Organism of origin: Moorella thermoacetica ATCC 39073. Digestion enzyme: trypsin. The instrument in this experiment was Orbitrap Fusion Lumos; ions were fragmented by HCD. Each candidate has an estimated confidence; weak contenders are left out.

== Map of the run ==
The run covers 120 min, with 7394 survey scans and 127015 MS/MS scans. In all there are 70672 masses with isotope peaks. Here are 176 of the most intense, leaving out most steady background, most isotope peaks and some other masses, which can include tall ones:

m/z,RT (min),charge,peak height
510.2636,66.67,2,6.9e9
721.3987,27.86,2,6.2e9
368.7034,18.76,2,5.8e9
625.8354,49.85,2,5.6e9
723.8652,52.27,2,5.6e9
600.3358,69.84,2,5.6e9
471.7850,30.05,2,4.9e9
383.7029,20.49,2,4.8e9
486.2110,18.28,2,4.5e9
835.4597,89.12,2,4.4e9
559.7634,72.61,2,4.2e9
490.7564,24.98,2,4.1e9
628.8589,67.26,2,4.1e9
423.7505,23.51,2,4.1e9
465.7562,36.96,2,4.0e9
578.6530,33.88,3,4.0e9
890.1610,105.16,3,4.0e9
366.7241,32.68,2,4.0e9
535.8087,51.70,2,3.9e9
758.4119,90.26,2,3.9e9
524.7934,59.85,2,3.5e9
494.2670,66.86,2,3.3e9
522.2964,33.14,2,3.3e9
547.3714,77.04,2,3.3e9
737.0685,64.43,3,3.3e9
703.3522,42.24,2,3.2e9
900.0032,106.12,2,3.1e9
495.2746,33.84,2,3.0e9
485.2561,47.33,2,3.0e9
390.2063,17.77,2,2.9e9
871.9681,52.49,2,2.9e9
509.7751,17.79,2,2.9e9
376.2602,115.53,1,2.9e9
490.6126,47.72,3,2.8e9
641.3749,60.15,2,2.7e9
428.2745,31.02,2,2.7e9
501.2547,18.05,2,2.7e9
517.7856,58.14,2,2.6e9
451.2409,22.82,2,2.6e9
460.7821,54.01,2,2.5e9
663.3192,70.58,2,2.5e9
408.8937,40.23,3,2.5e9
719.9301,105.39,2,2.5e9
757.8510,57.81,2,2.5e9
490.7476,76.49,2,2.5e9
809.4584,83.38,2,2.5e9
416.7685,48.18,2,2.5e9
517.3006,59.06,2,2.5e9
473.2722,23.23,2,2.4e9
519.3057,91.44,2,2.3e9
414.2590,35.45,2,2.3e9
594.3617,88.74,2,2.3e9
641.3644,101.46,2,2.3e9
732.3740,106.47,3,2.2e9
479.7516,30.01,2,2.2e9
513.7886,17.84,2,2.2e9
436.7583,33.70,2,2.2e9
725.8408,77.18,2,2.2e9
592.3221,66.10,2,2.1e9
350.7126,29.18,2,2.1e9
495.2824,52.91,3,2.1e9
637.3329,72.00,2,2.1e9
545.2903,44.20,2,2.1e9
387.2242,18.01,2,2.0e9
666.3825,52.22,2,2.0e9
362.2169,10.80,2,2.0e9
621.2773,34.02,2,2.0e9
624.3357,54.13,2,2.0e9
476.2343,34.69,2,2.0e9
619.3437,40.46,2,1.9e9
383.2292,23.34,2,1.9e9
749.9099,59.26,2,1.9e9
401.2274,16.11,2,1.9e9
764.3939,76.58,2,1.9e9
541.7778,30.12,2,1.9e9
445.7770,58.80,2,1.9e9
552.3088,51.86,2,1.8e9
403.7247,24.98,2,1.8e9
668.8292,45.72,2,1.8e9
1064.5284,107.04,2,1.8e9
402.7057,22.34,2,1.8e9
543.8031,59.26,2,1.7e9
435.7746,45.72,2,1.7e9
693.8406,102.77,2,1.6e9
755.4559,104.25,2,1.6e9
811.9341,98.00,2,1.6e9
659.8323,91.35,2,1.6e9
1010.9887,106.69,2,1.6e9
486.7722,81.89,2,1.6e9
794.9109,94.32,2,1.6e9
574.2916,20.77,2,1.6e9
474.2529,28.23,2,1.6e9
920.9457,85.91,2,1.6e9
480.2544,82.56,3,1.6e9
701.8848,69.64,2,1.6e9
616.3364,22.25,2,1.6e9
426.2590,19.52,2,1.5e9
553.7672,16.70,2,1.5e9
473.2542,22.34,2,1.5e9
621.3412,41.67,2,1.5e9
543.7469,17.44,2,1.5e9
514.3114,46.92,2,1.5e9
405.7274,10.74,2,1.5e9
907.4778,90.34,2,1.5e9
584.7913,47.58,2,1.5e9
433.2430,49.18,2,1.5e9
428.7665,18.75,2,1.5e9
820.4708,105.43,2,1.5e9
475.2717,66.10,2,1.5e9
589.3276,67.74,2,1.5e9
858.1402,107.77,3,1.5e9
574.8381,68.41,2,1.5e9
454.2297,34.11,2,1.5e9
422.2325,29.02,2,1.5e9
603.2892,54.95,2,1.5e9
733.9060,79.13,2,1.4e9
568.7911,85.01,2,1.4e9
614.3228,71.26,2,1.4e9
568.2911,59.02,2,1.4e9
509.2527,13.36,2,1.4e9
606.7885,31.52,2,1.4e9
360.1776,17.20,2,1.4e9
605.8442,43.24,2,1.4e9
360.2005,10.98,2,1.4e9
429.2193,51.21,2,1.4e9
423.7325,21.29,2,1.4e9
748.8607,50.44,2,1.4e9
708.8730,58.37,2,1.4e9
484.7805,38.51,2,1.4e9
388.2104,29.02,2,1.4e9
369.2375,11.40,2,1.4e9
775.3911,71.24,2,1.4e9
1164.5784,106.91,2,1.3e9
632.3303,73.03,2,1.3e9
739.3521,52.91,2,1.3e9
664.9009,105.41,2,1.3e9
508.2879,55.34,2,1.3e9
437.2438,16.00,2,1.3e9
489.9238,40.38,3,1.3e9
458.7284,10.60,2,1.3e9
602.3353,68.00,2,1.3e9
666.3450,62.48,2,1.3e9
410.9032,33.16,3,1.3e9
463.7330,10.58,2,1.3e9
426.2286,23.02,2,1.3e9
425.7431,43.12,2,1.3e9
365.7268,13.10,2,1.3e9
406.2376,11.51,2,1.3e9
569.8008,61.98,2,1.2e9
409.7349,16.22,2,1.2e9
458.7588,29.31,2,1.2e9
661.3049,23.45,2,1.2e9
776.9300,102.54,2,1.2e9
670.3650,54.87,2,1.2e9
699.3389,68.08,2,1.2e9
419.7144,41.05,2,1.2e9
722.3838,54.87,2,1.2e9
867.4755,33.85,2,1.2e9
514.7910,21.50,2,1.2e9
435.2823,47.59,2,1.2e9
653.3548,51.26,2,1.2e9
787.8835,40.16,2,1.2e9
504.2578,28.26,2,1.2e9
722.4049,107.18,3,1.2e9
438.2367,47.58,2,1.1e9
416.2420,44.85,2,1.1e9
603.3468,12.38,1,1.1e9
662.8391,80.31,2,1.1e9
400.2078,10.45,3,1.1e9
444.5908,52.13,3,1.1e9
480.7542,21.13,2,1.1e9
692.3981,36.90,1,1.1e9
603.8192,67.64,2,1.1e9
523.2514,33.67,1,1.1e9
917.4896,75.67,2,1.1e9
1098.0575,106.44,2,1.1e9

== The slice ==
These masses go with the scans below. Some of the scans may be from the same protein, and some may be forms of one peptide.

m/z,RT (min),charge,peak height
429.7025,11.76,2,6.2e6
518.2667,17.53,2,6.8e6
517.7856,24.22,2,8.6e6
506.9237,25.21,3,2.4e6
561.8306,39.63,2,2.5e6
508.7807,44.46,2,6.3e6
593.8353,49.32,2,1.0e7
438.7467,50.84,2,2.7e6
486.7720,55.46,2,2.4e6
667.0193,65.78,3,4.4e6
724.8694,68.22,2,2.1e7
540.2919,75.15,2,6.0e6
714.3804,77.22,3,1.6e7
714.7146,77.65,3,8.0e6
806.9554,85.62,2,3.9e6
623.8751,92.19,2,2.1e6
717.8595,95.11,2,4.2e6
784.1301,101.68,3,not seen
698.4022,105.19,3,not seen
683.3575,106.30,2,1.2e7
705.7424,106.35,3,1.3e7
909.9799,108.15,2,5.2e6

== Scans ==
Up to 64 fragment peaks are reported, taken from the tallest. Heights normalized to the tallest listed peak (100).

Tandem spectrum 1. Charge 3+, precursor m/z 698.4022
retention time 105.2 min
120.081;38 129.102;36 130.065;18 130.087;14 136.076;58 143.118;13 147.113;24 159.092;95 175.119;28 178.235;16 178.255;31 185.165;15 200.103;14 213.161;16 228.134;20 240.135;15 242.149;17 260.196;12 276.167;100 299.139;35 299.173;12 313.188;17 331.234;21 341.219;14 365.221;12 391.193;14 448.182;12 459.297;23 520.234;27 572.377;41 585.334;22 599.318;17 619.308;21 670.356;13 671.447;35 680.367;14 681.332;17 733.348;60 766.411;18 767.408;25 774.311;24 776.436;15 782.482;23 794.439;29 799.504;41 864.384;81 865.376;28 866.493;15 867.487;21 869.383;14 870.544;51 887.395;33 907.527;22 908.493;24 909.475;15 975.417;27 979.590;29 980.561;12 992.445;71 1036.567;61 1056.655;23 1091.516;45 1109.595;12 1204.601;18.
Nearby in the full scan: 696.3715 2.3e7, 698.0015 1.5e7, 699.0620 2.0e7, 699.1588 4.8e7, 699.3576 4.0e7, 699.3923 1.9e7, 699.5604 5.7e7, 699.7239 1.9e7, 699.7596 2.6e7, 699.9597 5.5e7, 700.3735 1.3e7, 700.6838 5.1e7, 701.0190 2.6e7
Call: KPPGIAETLEWAQVLQALK selected as M+1 [99%]
Protein: ATPase associated with various cellular activities, AAA_5 (Moth_1584, Q2RI49)
Ions assigned: 159.09 [imm. W], 1036.57 [b10], 870.54 [y8], 572.38 [y5], 799.50 [y7], 129.10 [y1-18], 671.45 [y6], 794.44 [b8], 908.49 [b17-17^2], 147.11 [y1], 782.48 [y7-17], 459.30 [y4], 907.53 [b9], 331.23 [y3], 242.15 [int GIA], 313.19 [int LQA], 776.44 [b8-18], 341.22 [int QVL], 130.09 [y1-17], 260.20 [y2], 365.22 [int PPGI], 299.17 [int AQV]

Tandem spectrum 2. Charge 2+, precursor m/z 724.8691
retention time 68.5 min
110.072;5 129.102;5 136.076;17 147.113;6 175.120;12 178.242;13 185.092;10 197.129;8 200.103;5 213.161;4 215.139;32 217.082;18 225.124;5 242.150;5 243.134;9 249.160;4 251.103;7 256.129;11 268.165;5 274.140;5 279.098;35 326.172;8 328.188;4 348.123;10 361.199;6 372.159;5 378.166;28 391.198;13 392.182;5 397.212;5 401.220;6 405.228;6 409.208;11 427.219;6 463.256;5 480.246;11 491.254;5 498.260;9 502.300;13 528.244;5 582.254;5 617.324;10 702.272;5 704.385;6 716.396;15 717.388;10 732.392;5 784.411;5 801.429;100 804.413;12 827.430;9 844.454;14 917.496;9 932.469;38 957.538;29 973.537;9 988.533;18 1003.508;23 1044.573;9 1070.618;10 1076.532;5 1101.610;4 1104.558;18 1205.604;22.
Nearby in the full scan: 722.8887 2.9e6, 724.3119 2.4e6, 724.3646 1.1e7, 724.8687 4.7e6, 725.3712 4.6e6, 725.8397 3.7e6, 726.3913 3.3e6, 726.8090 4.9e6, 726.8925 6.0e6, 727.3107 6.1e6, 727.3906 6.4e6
Call: SEMIALSGEGDLVK [90%] / EITTAMPAVEMVR selected as M+1 [5%]
Protein: PfkB (Moth_0615, Q2RKU4)
Ions assigned, taking the likeliest candidate: 988.53 [y10], 217.08 [b2], 804.41 [y8], 348.12 [b3], 717.39 [y7], 917.50 [y9], 147.11 [y1], 129.10 [y1-18], 1101.61 [y11]
Likely interfering peptide: YDVILQVDGQAVK (2+, m/z 724.39): 279.10 [b2], 378.17 [b3], 491.25 [b4], 502.30 [y5], 617.32 [y6], 716.40 [y7], 732.39 [b6], 844.45 [y8], 957.54 [y9], 1003.51 [b9], 1070.62 [y10]

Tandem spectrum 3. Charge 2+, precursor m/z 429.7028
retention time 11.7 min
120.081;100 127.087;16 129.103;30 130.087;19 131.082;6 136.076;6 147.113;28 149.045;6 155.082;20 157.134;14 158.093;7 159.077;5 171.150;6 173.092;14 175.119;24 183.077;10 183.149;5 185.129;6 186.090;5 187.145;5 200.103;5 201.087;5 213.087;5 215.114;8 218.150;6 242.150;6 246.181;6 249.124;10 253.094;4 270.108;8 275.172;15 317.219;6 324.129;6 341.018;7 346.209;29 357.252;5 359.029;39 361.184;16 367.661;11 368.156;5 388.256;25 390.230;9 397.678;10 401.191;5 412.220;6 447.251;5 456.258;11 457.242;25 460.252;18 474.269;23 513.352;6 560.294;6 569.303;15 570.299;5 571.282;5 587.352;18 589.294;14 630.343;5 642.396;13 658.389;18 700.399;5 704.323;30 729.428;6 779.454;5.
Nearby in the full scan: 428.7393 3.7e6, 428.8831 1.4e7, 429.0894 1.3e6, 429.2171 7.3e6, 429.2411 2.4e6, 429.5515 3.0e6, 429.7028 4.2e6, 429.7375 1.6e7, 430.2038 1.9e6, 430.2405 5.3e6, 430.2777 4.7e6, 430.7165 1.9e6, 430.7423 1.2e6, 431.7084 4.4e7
Call: GPDEVGER [99%]
Protein: ATPase associated with various cellular activities, AAA_5 (Moth_1584, Q2RI49)
Ions assigned: 704.32 [y6], 175.12 [y1], 155.08 [b2], 460.25 [y4], 361.18 [y3], 127.09 [a2], 589.29 [y5], 270.11 [b3], 158.09 [y1-17], 571.28 [y5-18], 401.19 [y7^2]
Likely interfering peptide: QAALQAGAK (2+, m/z 429.25): 147.11 [y1], 200.10 [b2], 218.15 [y2], 275.17 [y3], 346.21 [y4], 474.27 [y5], 587.35 [y6], 658.39 [y7], 729.43 [y8]

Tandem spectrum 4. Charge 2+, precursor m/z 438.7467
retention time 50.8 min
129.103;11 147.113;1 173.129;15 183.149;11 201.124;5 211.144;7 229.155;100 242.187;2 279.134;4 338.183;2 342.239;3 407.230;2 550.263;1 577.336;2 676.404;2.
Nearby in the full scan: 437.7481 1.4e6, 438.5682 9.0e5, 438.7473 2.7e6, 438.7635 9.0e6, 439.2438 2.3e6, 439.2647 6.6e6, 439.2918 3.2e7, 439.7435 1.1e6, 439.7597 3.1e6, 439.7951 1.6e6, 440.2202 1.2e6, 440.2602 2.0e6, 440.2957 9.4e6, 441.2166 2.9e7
Call: DGTMLVLK [60%] / something else [40%]
Protein: PfkB (Moth_0615, Q2RKU4), if the peptide is right
Ions assigned: 129.10 [y1-18], 342.24 [y3-17], 242.19 [y2-18], 147.11 [y1]

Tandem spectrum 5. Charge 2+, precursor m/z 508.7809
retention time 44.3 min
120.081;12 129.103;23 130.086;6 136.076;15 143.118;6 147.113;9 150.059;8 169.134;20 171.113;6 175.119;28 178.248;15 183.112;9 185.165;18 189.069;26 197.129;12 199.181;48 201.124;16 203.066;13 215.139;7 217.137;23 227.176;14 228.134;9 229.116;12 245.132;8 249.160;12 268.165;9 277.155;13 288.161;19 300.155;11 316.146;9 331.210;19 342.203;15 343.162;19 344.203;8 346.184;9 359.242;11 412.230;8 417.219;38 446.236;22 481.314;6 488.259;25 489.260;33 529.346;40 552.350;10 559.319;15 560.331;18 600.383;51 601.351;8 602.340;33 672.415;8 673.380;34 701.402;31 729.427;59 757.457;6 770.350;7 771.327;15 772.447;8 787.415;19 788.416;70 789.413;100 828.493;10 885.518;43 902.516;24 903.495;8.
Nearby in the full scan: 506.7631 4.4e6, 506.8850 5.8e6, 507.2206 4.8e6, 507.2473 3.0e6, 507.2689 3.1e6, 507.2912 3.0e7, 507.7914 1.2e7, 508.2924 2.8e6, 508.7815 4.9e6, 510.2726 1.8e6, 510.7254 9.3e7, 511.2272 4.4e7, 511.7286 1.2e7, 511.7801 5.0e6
Call: MGVEAGIIAR [99%]
Protein: PfkB (Moth_0615, Q2RKU4)
Ions assigned: 729.43 [y7], 600.38 [y6], 885.52 [y9], 529.35 [y5], 175.12 [y1], 189.07 [b2], 300.16 [int VEA], 359.24 [y3], 828.49 [y8]
Likely interfering peptide: LLDALAAGNR (2+, m/z 507.29): 227.18 [b2], 342.20 [b3], 346.18 [y3], 417.22 [y4], 488.26 [y5]

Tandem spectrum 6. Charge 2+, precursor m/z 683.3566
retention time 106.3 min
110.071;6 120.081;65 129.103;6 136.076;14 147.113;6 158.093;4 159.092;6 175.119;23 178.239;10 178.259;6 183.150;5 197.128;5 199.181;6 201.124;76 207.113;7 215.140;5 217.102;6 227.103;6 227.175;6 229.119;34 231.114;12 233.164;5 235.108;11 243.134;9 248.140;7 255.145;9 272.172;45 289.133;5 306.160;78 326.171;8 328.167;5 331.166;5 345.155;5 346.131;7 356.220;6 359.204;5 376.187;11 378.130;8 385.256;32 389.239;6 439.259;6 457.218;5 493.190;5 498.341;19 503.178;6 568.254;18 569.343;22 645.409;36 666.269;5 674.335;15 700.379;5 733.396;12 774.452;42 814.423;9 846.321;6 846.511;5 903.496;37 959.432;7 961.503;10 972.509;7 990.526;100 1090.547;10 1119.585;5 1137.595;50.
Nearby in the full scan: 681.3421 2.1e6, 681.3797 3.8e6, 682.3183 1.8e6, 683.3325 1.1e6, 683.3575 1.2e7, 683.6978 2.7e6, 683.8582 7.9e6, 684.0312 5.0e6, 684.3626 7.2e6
Call: DLFSEEFLLPR [99%]
Protein: ATPase associated with various cellular activities, AAA_5 (Moth_1584, Q2RI49)
Ions assigned: 990.53 [y8], 201.12 [a2], 120.08 [imm. F], 1137.60 [y9], 272.17 [y2], 774.45 [y6], 903.50 [y7], 645.41 [y5], 229.12 [b2], 385.26 [y3], 175.12 [y1], 498.34 [y4], 376.19 [b3], 235.11 [int FS], 255.15 [y2-17], 972.51 [y8-18], 207.11 [int FS-28], 227.18 [int LL], 199.18 [int LL-28], 493.19 [int FSEE], 1119.59 [y9-18], 158.09 [y1-17]

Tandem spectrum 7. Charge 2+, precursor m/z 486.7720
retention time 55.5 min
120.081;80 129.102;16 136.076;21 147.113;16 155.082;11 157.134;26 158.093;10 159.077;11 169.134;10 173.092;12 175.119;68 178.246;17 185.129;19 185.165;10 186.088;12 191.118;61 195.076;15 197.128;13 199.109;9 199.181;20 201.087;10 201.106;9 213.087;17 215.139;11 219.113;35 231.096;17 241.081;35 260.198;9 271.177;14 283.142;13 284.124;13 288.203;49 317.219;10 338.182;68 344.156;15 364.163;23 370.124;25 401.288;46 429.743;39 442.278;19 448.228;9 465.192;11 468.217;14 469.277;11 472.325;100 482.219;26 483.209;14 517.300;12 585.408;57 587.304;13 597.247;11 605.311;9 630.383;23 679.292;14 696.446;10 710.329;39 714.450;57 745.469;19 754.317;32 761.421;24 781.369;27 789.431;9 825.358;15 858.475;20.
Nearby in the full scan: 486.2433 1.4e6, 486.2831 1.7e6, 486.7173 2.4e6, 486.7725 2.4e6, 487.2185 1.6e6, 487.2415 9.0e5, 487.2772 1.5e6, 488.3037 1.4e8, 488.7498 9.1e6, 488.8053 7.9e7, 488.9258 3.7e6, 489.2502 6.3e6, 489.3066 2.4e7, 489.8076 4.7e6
Call: EEELAILR [99%]
Protein: ATPase associated with various cellular activities, AAA_5 (Moth_1584, Q2RI49)
Ions assigned: 472.33 [y4], 175.12 [y1], 585.41 [y5], 714.45 [y6], 288.20 [y2], 401.29 [y3], 241.08 [b2-18], 370.12 [b3-18], 231.10 [a2], 483.21 [b4-18], 271.18 [y2-17], 158.09 [y1-17], 696.45 [y6-18]
Likely interfering peptide: IPMIAEGLK (2+, m/z 486.28): 147.11 [y1], 260.20 [y2], 317.22 [y3], 517.30 [y5], 630.38 [y6], 761.42 [y7], 858.48 [y8]

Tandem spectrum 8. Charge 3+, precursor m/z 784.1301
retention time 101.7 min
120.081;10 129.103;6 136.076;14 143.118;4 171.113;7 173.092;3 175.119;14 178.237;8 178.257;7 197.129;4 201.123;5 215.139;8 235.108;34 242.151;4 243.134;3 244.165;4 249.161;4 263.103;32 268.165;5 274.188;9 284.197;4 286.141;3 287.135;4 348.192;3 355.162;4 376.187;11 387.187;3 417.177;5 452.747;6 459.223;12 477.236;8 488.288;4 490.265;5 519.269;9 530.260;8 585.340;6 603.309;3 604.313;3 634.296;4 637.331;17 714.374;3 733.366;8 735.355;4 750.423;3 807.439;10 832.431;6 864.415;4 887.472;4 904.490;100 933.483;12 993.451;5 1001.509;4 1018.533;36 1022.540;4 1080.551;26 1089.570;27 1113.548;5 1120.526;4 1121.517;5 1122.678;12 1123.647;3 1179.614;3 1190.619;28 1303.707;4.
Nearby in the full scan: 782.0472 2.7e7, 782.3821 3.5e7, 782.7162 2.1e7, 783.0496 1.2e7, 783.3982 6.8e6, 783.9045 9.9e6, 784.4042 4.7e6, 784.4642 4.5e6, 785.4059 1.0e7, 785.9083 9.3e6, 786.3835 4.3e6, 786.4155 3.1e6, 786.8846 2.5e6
Call: VAIYLADILQKPVLVEGPAGVGK [60%] / something else [40%]
Protein: ATPase associated with various cellular activities, AAA_5 (Moth_1584, Q2RI49), if the peptide is right
Ions assigned: 136.08 [imm. Y], 171.11 [b2], 585.34 [y7], 129.10 [y1-18], 143.12 [a2], 284.20 [b3], 714.37 [y8]
Likely interfering peptide: DFLTANPGIFSEVR (2+, m/z 783.40): 175.12 [y1], 263.10 [b2], 274.19 [y2], 376.19 [b3], 477.24 [b4], 490.27 [y4], 637.33 [y5], 807.44 [y7], 904.49 [y8], 1018.53 [y9], 1089.57 [y10], 1190.62 [y11], 1303.71 [y12]

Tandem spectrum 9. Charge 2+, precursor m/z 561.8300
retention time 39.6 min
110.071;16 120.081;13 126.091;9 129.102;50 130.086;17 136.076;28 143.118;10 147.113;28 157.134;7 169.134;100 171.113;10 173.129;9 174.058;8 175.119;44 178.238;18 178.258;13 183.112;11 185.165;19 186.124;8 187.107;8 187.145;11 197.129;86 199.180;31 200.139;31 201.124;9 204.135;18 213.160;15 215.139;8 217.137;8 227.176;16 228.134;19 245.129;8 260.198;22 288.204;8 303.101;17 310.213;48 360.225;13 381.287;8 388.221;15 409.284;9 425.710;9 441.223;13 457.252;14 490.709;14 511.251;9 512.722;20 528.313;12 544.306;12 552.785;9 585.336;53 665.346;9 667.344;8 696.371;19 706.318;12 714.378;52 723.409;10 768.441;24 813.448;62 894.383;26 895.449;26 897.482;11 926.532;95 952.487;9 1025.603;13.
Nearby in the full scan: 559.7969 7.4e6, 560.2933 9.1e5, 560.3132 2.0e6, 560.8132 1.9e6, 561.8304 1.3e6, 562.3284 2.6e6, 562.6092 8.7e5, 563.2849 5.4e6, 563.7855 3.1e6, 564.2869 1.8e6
Call: PVLVEGPAGVGK [99%]
Protein: ATPase associated with various cellular activities, AAA_5 (Moth_1584, Q2RI49)
Ions assigned: 169.13 [a2], 926.53 [y10], 197.13 [b2], 813.45 [y9], 585.34 [y7], 714.38 [y8], 129.10 [y1-18], 310.21 [b3], 147.11 [y1], 696.37 [y8-18], 228.13 [int AGV], 185.17 [int VL-28], 204.14 [y2], 130.09 [y1-17], 213.16 [int VL], 360.23 [y4], 1025.60 [y11], 528.31 [y6], 409.28 [b4], 187.11 [y2-17], 381.29 [a4], 186.12 [y2-18]

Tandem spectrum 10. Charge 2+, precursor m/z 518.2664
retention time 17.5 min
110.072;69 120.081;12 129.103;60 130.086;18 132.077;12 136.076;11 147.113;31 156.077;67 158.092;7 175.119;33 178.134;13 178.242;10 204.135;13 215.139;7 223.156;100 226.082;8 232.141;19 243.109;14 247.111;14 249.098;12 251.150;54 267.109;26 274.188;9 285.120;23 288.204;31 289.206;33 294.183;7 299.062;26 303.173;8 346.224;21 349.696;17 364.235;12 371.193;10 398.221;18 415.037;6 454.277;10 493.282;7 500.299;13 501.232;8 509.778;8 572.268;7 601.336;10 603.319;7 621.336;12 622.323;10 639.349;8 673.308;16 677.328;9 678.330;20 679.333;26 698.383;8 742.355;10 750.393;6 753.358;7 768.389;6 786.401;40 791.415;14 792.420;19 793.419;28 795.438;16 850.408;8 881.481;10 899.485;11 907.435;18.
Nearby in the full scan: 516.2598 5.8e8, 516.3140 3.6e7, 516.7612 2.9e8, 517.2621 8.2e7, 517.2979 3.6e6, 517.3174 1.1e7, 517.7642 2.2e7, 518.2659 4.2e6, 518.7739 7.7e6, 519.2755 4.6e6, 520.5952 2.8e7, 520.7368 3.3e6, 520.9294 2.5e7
Call: KGPMEGAAFK [90%]
Protein: PfkB (Moth_0615, Q2RKU4)
Ions assigned: 129.10 [y1-18], 147.11 [y1], 907.44 [y9], 130.09 [y1-17], 120.08 [imm. F], 622.32 [y6], 742.36 [b8], 850.41 [y8], 493.28 [y5], 294.18 [y2], 753.36 [y7]

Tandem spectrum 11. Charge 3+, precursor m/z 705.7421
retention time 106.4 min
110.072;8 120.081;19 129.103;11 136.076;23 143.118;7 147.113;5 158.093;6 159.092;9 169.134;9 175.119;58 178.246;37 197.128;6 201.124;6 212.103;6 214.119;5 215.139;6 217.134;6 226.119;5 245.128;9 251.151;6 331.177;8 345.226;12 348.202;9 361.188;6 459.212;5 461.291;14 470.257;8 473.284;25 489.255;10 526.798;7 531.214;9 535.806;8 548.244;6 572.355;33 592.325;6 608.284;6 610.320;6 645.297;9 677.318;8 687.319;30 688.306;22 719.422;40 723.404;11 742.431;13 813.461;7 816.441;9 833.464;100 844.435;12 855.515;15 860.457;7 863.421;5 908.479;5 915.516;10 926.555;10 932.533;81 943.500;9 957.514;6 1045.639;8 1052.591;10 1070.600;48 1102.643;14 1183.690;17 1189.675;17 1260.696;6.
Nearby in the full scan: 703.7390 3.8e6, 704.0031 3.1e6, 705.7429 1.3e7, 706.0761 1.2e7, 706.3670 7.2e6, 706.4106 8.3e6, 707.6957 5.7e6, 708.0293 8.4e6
Call: LPHLPPSLASGIVNFVQGLR [99%]
Protein: ATPase associated with various cellular activities, AAA_5 (Moth_1584, Q2RI49)
Ions assigned: 833.46 [y7], 932.53 [y8], 175.12 [y1], 1070.60 [b11], 719.42 [y6], 572.36 [y5], 473.28 [y4], 120.08 [imm. F], 1189.68 [y11], 1183.69 [b12], 855.52 [b8], 461.29 [b4], 1102.64 [y10], 742.43 [b7], 345.23 [y3], 1052.59 [b11-18], 915.52 [y8-17], 926.56 [b9], 348.20 [b3], 816.44 [y7-17], 535.81 [b11^2], 110.07 [imm. H], 813.46 [b16-17^2], 526.80 [b11-18^2], 158.09 [y1-17], 251.15 [int HL], 1260.70 [y12], 361.19 [int VNF], 201.12 [int SL], 214.12 [int VN]

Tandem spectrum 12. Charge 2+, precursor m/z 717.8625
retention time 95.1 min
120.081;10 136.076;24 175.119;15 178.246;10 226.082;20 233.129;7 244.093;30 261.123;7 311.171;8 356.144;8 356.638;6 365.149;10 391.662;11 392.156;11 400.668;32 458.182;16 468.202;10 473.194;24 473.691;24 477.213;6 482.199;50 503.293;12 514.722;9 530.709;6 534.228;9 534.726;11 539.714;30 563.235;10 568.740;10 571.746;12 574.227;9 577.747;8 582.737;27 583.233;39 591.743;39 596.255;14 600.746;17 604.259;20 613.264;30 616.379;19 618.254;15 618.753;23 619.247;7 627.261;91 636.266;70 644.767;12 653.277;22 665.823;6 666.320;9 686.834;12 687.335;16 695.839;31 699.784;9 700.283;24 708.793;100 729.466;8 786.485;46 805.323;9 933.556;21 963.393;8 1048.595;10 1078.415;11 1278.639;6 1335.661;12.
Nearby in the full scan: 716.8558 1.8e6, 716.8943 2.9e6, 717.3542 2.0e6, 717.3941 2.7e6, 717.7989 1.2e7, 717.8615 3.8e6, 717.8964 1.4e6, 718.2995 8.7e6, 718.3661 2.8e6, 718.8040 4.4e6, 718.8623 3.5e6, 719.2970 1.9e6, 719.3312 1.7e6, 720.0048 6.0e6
Call: VGDDDFGLLNLTR [90%]
Protein: PfkB (Moth_0615, Q2RKU4)
Ions assigned: 786.49 [y7], 933.56 [y8], 616.38 [y5], 175.12 [y1], 1335.66 [y12], 503.29 [y4], 120.08 [imm. F], 1048.60 [y9], 729.47 [y6], 1278.64 [y11]

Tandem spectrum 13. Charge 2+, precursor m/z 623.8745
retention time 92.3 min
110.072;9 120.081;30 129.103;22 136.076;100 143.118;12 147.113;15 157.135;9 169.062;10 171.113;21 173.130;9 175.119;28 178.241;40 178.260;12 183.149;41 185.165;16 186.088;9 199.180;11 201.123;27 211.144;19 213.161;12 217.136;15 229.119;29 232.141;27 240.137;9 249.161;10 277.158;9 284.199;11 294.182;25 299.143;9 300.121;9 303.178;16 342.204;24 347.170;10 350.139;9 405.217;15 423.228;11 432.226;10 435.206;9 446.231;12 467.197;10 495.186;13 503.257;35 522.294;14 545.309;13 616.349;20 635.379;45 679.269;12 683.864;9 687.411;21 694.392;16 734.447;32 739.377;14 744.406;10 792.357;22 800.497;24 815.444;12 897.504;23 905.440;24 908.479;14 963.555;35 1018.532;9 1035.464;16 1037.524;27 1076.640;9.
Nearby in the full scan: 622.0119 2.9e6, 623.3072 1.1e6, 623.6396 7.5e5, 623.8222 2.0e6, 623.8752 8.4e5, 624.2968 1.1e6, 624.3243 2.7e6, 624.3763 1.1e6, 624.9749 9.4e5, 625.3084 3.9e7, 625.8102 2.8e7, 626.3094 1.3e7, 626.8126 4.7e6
Call: VAIYLADILQK [80%] / something else [20%]
Protein: ATPase associated with various cellular activities, AAA_5 (Moth_1584, Q2RI49), if the peptide is right
Ions assigned: 136.08 [imm. Y], 963.56 [y8], 800.50 [y7], 342.20 [int DIL], 129.10 [y1-18], 171.11 [b2], 687.41 [y6], 147.11 [y1], 143.12 [a2], 284.20 [b3], 1076.64 [y9]

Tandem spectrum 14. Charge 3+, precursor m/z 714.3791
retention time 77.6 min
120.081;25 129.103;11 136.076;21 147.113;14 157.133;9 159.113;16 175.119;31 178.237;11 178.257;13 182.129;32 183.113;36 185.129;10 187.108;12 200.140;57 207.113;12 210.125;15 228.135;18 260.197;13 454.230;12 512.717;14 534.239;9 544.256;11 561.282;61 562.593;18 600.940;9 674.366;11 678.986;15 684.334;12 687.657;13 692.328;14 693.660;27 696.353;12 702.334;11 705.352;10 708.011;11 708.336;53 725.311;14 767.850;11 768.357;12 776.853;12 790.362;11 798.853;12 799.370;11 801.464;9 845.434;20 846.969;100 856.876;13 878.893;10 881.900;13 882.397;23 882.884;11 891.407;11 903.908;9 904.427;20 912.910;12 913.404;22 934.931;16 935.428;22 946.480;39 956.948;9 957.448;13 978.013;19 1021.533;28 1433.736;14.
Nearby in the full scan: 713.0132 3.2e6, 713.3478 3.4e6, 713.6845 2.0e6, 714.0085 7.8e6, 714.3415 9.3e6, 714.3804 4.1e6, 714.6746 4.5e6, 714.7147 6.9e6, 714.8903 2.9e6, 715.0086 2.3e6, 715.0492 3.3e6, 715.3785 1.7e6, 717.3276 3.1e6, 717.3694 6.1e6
Call: VSFDPNLRPELLNEQEIK [70%] / something else [30%]
Protein: PfkB (Moth_0615, Q2RKU4), if the peptide is right
Ions assigned: 846.97 [y14^2], 1021.53 [y17^2], 120.08 [imm. F], 978.01 [y16^2], 159.11 [a2], 147.11 [y1], 260.20 [y2], 187.11 [b2], 129.10 [y1-18]

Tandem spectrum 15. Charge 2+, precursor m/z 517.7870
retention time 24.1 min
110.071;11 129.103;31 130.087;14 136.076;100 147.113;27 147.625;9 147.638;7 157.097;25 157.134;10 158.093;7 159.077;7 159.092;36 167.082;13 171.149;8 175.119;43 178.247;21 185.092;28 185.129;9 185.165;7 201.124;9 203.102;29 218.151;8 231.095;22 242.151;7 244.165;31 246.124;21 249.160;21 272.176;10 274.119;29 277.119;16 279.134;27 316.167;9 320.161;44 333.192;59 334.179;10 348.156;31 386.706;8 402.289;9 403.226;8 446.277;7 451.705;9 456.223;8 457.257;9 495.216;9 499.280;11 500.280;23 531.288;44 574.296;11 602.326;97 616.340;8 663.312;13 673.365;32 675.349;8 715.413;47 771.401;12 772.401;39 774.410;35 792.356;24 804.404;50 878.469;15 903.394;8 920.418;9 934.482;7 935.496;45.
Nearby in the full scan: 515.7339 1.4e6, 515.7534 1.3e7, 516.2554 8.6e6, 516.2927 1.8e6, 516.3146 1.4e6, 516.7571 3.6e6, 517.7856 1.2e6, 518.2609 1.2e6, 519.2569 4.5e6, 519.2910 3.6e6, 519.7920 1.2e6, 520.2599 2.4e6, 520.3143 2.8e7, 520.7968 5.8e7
Call: VGYLAGNNVK [99%]
Protein: ATPase associated with various cellular activities, AAA_5 (Moth_1584, Q2RI49)
Ions assigned: 136.08 [imm. Y], 602.33 [y6], 715.41 [y7], 935.50 [y9], 531.29 [y5], 320.16 [b3], 129.10 [a2], 147.11 [y1], 157.10 [b2], 878.47 [y8], 130.09 [y1-17], 334.18 [int GYL], 675.35 [b7], 242.15 [int LAG]

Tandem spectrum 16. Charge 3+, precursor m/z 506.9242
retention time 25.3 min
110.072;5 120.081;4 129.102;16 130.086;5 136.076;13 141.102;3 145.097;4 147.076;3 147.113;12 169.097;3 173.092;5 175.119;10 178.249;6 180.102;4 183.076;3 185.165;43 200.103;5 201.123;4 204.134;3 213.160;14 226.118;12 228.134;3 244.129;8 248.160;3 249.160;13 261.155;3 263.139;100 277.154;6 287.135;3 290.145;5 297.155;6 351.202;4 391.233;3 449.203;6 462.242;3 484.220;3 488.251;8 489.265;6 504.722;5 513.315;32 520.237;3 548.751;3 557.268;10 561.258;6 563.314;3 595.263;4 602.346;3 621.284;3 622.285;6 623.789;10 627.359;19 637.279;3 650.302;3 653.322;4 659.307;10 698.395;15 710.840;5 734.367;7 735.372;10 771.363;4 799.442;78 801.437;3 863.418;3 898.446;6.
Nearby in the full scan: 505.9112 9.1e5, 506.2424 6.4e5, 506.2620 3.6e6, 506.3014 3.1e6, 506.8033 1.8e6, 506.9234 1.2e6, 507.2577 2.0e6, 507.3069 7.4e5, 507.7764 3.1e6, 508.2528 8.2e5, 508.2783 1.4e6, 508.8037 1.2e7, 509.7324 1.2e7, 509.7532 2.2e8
Call: LRDDGVDTSHIYK [90%]
Protein: PfkB (Moth_0615, Q2RKU4)
Ions assigned: 129.10 [y1-18], 136.08 [imm. Y], 147.11 [y1], 557.27 [b5], 110.07 [imm. H], 130.09 [y1-17], 771.36 [b7], 548.75 [b10^2], 863.42 [y7], 147.08 [y2-17^2]
Likely interfering peptide: LVTANPGIAR (2+, m/z 506.30): 175.12 [y1], 213.16 [b2], 513.32 [y5], 627.36 [y6], 698.40 [y7], 799.44 [y8]

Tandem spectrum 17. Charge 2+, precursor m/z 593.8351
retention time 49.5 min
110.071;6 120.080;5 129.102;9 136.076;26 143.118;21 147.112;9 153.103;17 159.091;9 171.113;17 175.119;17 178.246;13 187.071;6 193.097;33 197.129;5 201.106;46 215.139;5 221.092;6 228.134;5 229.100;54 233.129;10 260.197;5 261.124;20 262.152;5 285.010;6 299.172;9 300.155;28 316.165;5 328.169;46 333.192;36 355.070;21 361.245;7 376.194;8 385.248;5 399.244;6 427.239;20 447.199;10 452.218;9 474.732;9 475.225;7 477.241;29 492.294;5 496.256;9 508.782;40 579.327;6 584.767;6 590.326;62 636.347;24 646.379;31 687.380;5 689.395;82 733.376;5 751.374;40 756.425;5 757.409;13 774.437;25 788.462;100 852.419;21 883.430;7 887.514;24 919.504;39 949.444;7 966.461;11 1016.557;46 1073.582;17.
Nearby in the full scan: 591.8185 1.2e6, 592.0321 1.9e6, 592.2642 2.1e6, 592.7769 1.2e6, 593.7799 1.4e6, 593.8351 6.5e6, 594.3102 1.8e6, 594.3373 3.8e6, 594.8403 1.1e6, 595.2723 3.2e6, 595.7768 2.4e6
Call: AVPMVVITSNR [99%]
Protein: ATPase associated with various cellular activities, AAA_5 (Moth_1584, Q2RI49)
Ions assigned: 788.46 [y7], 689.40 [y6], 590.33 [y5], 1016.56 [y9], 328.17 [int VPM], 508.78 [y9^2], 919.50 [y8], 477.24 [y4], 143.12 [a2], 427.24 [int VPMV], 171.11 [b2], 153.10 [b2-18], 175.12 [y1], 376.19 [y3], 579.33 [b6-18]
Likely interfering peptide: LGEIQGEVTLK (2+, m/z 593.84): 147.11 [y1], 260.20 [y2], 300.16 [b3], 361.25 [y3], 646.38 [y6], 774.44 [y7], 887.51 [y8], 1073.58 [y10]

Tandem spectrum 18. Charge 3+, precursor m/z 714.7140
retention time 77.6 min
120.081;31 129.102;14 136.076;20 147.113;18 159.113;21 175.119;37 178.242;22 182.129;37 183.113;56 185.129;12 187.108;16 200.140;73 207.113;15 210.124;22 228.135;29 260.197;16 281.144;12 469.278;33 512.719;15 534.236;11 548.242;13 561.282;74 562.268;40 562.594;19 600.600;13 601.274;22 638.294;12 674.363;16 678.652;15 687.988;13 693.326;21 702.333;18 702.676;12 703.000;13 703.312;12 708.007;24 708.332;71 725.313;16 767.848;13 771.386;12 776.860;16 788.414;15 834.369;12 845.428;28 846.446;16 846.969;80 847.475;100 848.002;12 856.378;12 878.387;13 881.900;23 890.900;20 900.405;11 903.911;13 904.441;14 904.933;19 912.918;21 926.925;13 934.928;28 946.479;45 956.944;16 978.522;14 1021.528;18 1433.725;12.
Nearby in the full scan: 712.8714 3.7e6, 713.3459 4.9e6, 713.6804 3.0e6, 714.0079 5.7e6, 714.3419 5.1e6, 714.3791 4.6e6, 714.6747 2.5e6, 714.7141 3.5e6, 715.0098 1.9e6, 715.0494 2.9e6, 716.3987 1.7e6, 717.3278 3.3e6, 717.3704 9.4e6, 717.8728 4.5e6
Call: VSFDPNLRPELLNEQEIK selected as M+1 [65%] / something else [35%]
Protein: PfkB (Moth_0615, Q2RKU4), if the peptide is right
Ions assigned: 847.48 [y14^2 isotope], 846.97 [y14^2], 120.08 [imm. F], 159.11 [a2], 147.11 [y1], 1021.53 [y17^2], 260.20 [y2], 187.11 [b2], 129.10 [y1-18]

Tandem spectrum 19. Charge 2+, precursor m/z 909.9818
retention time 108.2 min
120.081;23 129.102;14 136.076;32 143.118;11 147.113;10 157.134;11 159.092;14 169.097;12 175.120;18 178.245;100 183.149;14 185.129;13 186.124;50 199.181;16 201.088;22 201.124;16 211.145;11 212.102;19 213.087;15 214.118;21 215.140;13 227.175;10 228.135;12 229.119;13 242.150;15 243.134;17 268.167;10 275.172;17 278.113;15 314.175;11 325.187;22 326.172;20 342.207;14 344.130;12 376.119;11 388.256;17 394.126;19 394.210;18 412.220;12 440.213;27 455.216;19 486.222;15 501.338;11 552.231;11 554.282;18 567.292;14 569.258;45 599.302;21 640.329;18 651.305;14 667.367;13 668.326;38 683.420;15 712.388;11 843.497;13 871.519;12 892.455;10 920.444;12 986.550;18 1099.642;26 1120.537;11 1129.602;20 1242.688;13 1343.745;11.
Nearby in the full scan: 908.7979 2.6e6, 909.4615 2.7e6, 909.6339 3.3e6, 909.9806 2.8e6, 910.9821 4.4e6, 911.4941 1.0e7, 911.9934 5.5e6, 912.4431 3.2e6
Call: NVYDDILDAADIILAGK [99%]
Protein: PfkB (Moth_0615, Q2RKU4)
Ions assigned: 186.12 [a2], 136.08 [imm. Y], 1099.64 [y11], 214.12 [b2], 986.55 [y10], 388.26 [y4], 275.17 [y3], 129.10 [y1-18], 871.52 [y9], 501.34 [y5], 147.11 [y1]

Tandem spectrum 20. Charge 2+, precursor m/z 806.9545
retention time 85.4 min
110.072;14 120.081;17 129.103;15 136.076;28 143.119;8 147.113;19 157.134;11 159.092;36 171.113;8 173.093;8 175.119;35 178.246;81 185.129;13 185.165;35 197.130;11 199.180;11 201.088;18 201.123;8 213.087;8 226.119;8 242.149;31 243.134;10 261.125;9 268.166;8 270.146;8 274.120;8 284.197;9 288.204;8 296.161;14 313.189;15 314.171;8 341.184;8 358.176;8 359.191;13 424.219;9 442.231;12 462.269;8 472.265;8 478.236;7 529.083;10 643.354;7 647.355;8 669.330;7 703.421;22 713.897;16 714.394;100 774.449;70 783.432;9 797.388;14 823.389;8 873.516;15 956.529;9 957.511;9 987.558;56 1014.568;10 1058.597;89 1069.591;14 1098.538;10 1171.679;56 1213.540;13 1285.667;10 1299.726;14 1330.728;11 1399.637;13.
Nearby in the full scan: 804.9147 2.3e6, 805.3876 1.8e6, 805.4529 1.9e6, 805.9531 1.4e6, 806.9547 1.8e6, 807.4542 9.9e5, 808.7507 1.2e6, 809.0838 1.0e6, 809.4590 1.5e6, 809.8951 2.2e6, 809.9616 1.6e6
Call: EALQIANVAGALSVTR [99%]
Protein: PfkB (Moth_0615, Q2RKU4)
Ions assigned: 1058.60 [y11], 774.45 [y8], 987.56 [y10], 1171.68 [y12], 175.12 [y1], 242.15 [int GAL], 201.09 [b2], 873.52 [y9], 313.19 [int ALQ], 1299.73 [y13], 296.16 [b3-18], 442.23 [b4], 424.22 [b4-18], 462.27 [y4], 314.17 [b3], 173.09 [a2]

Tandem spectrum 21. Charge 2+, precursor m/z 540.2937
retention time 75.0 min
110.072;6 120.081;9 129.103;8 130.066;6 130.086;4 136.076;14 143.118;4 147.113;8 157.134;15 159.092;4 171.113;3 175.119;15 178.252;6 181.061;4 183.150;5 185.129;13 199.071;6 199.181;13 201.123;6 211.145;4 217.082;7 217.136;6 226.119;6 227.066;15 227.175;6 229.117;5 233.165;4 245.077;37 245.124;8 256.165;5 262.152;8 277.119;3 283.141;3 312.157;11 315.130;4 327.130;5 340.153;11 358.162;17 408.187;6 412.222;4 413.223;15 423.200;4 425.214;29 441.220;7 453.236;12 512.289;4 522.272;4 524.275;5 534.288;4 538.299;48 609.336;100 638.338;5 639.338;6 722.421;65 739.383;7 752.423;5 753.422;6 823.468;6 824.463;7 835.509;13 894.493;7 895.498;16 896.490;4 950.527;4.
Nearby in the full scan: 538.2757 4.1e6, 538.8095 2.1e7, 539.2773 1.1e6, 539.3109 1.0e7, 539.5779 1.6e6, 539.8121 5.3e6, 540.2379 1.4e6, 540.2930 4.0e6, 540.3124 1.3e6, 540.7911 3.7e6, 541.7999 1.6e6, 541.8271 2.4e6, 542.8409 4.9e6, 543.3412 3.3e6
Call: EDILALYSR [90%]
Protein: PfkB (Moth_0615, Q2RKU4)
Ions assigned: 609.34 [y5], 722.42 [y6], 538.30 [y4], 245.08 [b2], 425.21 [y3], 358.16 [b3], 227.07 [b2-18], 175.12 [y1], 157.13 [int LA-28], 136.08 [imm. Y], 185.13 [int LA], 835.51 [y7], 199.18 [int IL-28], 453.24 [b4-18], 340.15 [b3-18], 245.12 [y2-17], 262.15 [y2], 217.08 [a2], 408.19 [y3-17], 201.12 [int DI-28], 227.18 [int IL], 229.12 [int DI], 524.28 [b5-18], 950.53 [y8]

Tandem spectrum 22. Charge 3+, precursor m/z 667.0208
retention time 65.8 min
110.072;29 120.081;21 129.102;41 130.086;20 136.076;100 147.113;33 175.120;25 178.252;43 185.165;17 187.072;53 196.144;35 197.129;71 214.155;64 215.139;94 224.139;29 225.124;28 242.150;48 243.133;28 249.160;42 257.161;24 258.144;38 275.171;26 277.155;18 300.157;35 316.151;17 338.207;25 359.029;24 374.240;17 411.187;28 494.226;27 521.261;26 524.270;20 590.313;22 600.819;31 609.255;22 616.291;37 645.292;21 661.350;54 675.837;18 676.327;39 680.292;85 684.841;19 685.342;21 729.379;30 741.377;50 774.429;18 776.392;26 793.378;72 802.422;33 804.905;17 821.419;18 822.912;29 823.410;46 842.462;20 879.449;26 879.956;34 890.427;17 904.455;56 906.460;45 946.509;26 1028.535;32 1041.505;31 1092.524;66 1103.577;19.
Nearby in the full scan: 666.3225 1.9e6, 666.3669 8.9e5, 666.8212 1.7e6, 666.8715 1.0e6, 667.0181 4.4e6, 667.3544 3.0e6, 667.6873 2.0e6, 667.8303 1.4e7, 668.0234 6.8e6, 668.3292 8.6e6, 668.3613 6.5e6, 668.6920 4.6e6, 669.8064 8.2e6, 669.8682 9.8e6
Call: QLLYLQAQHGAWSEVQK [99%]
Protein: ATPase associated with various cellular activities, AAA_5 (Moth_1584, Q2RI49)
Ions assigned: 136.08 [imm. Y], 214.16 [a2], 904.46 [y8], 661.35 [precursor-17^3], 741.38 [y13^2], 242.15 [b2], 823.41 [y14^2 isotope], 129.10 [y1-18], 676.33 [y12-17^2], 258.14 [y2-17], 879.96 [y15^2 isotope], 147.11 [y1], 1041.51 [y9], 224.14 [b2-18], 110.07 [imm. H], 822.91 [y14^2], 225.12 [b2-17], 275.17 [y2], 879.45 [y15^2], 521.26 [y9^2], 776.39 [y6], 338.21 [b3-17], 257.16 [y2-18], 590.31 [y5], 685.34 [y12^2 isotope], 130.09 [y1-17], 684.84 [y12^2], 675.84 [y12-18^2], 374.24 [y3], 804.91 [b14-17^2], 316.15 [int SEV]
Likely interfering peptide: EIGELIADAM[+15.9949]EK (2+, m/z 667.83): 243.13 [b2], 300.16 [b3], 494.23 [y4], 609.26 [y5], 680.29 [y6], 793.38 [y7], 906.46 [y8], 1092.52 [y10]

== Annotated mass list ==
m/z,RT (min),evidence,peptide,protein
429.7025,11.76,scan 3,GPDEVGER,"ATPase associated with various cellular activities, AAA_5 (Q2RI49)"
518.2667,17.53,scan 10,KGPMEGAAFK,PfkB (Q2RKU4)
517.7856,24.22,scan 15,VGYLAGNNVK,"ATPase associated with various cellular activities, AAA_5 (Q2RI49)"
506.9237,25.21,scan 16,LRDDGVDTSHIYK,PfkB (Q2RKU4)
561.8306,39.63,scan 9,PVLVEGPAGVGK,"ATPase associated with various cellular activities, AAA_5 (Q2RI49)"
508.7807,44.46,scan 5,MGVEAGIIAR,PfkB (Q2RKU4)
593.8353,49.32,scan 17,AVPMVVITSNR,"ATPase associated with various cellular activities, AAA_5 (Q2RI49)"
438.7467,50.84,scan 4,DGTMLVLK (uncertain),"PfkB (Q2RKU4), if the peptide is right"
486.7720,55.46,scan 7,EEELAILR,"ATPase associated with various cellular activities, AAA_5 (Q2RI49)"
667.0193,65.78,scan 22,QLLYLQAQHGAWSEVQK,"ATPase associated with various cellular activities, AAA_5 (Q2RI49)"
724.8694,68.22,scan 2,SEMIALSGEGDLVK,PfkB (Q2RKU4)
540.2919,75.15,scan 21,EDILALYSR,PfkB (Q2RKU4)
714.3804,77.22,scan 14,VSFDPNLRPELLNEQEIK (uncertain),"PfkB (Q2RKU4), if the peptide is right"
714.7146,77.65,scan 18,VSFDPNLRPELLNEQEIK selected as M+1 (uncertain),"PfkB (Q2RKU4), if the peptide is right"
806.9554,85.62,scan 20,EALQIANVAGALSVTR,PfkB (Q2RKU4)
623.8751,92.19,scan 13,VAIYLADILQK (uncertain),"ATPase associated with various cellular activities, AAA_5 (Q2RI49), if the peptide is right"
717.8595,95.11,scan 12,VGDDDFGLLNLTR,PfkB (Q2RKU4)
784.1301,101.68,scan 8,VAIYLADILQKPVLVEGPAGVGK (uncertain),"ATPase associated with various cellular activities, AAA_5 (Q2RI49), if the peptide is right"
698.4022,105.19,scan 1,KPPGIAETLEWAQVLQALK selected as M+1,"ATPase associated with various cellular activities, AAA_5 (Q2RI49)"
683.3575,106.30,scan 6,DLFSEEFLLPR,"ATPase associated with various cellular activities, AAA_5 (Q2RI49)"
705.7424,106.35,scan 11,LPHLPPSLASGIVNFVQGLR,"ATPase associated with various cellular activities, AAA_5 (Q2RI49)"
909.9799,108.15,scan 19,NVYDDILDAADIILAGK,PfkB (Q2RKU4)

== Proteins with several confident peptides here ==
- Scans 1, 3, 6, 7, 9, 11, 15, 17 and 22: 9 peptides of ATPase associated with various cellular activities, AAA_5 (Moth_1584, Q2RI49). These scans cover residues 5-12, 16-25, 37-48, 86-113, 164-174, 197-204, 207-226 and 232-250 of its 284 residues. Scans 8 and 13 may belong here too.
- Scans 2, 5, 10, 12, 16, 19, 20 and 21: 8 peptides of PfkB (Moth_0615, Q2RKU4). These scans cover residues 48-83, 181-211 and 277-311 of its 317 residues. Scans 4, 14 and 18 may belong here too.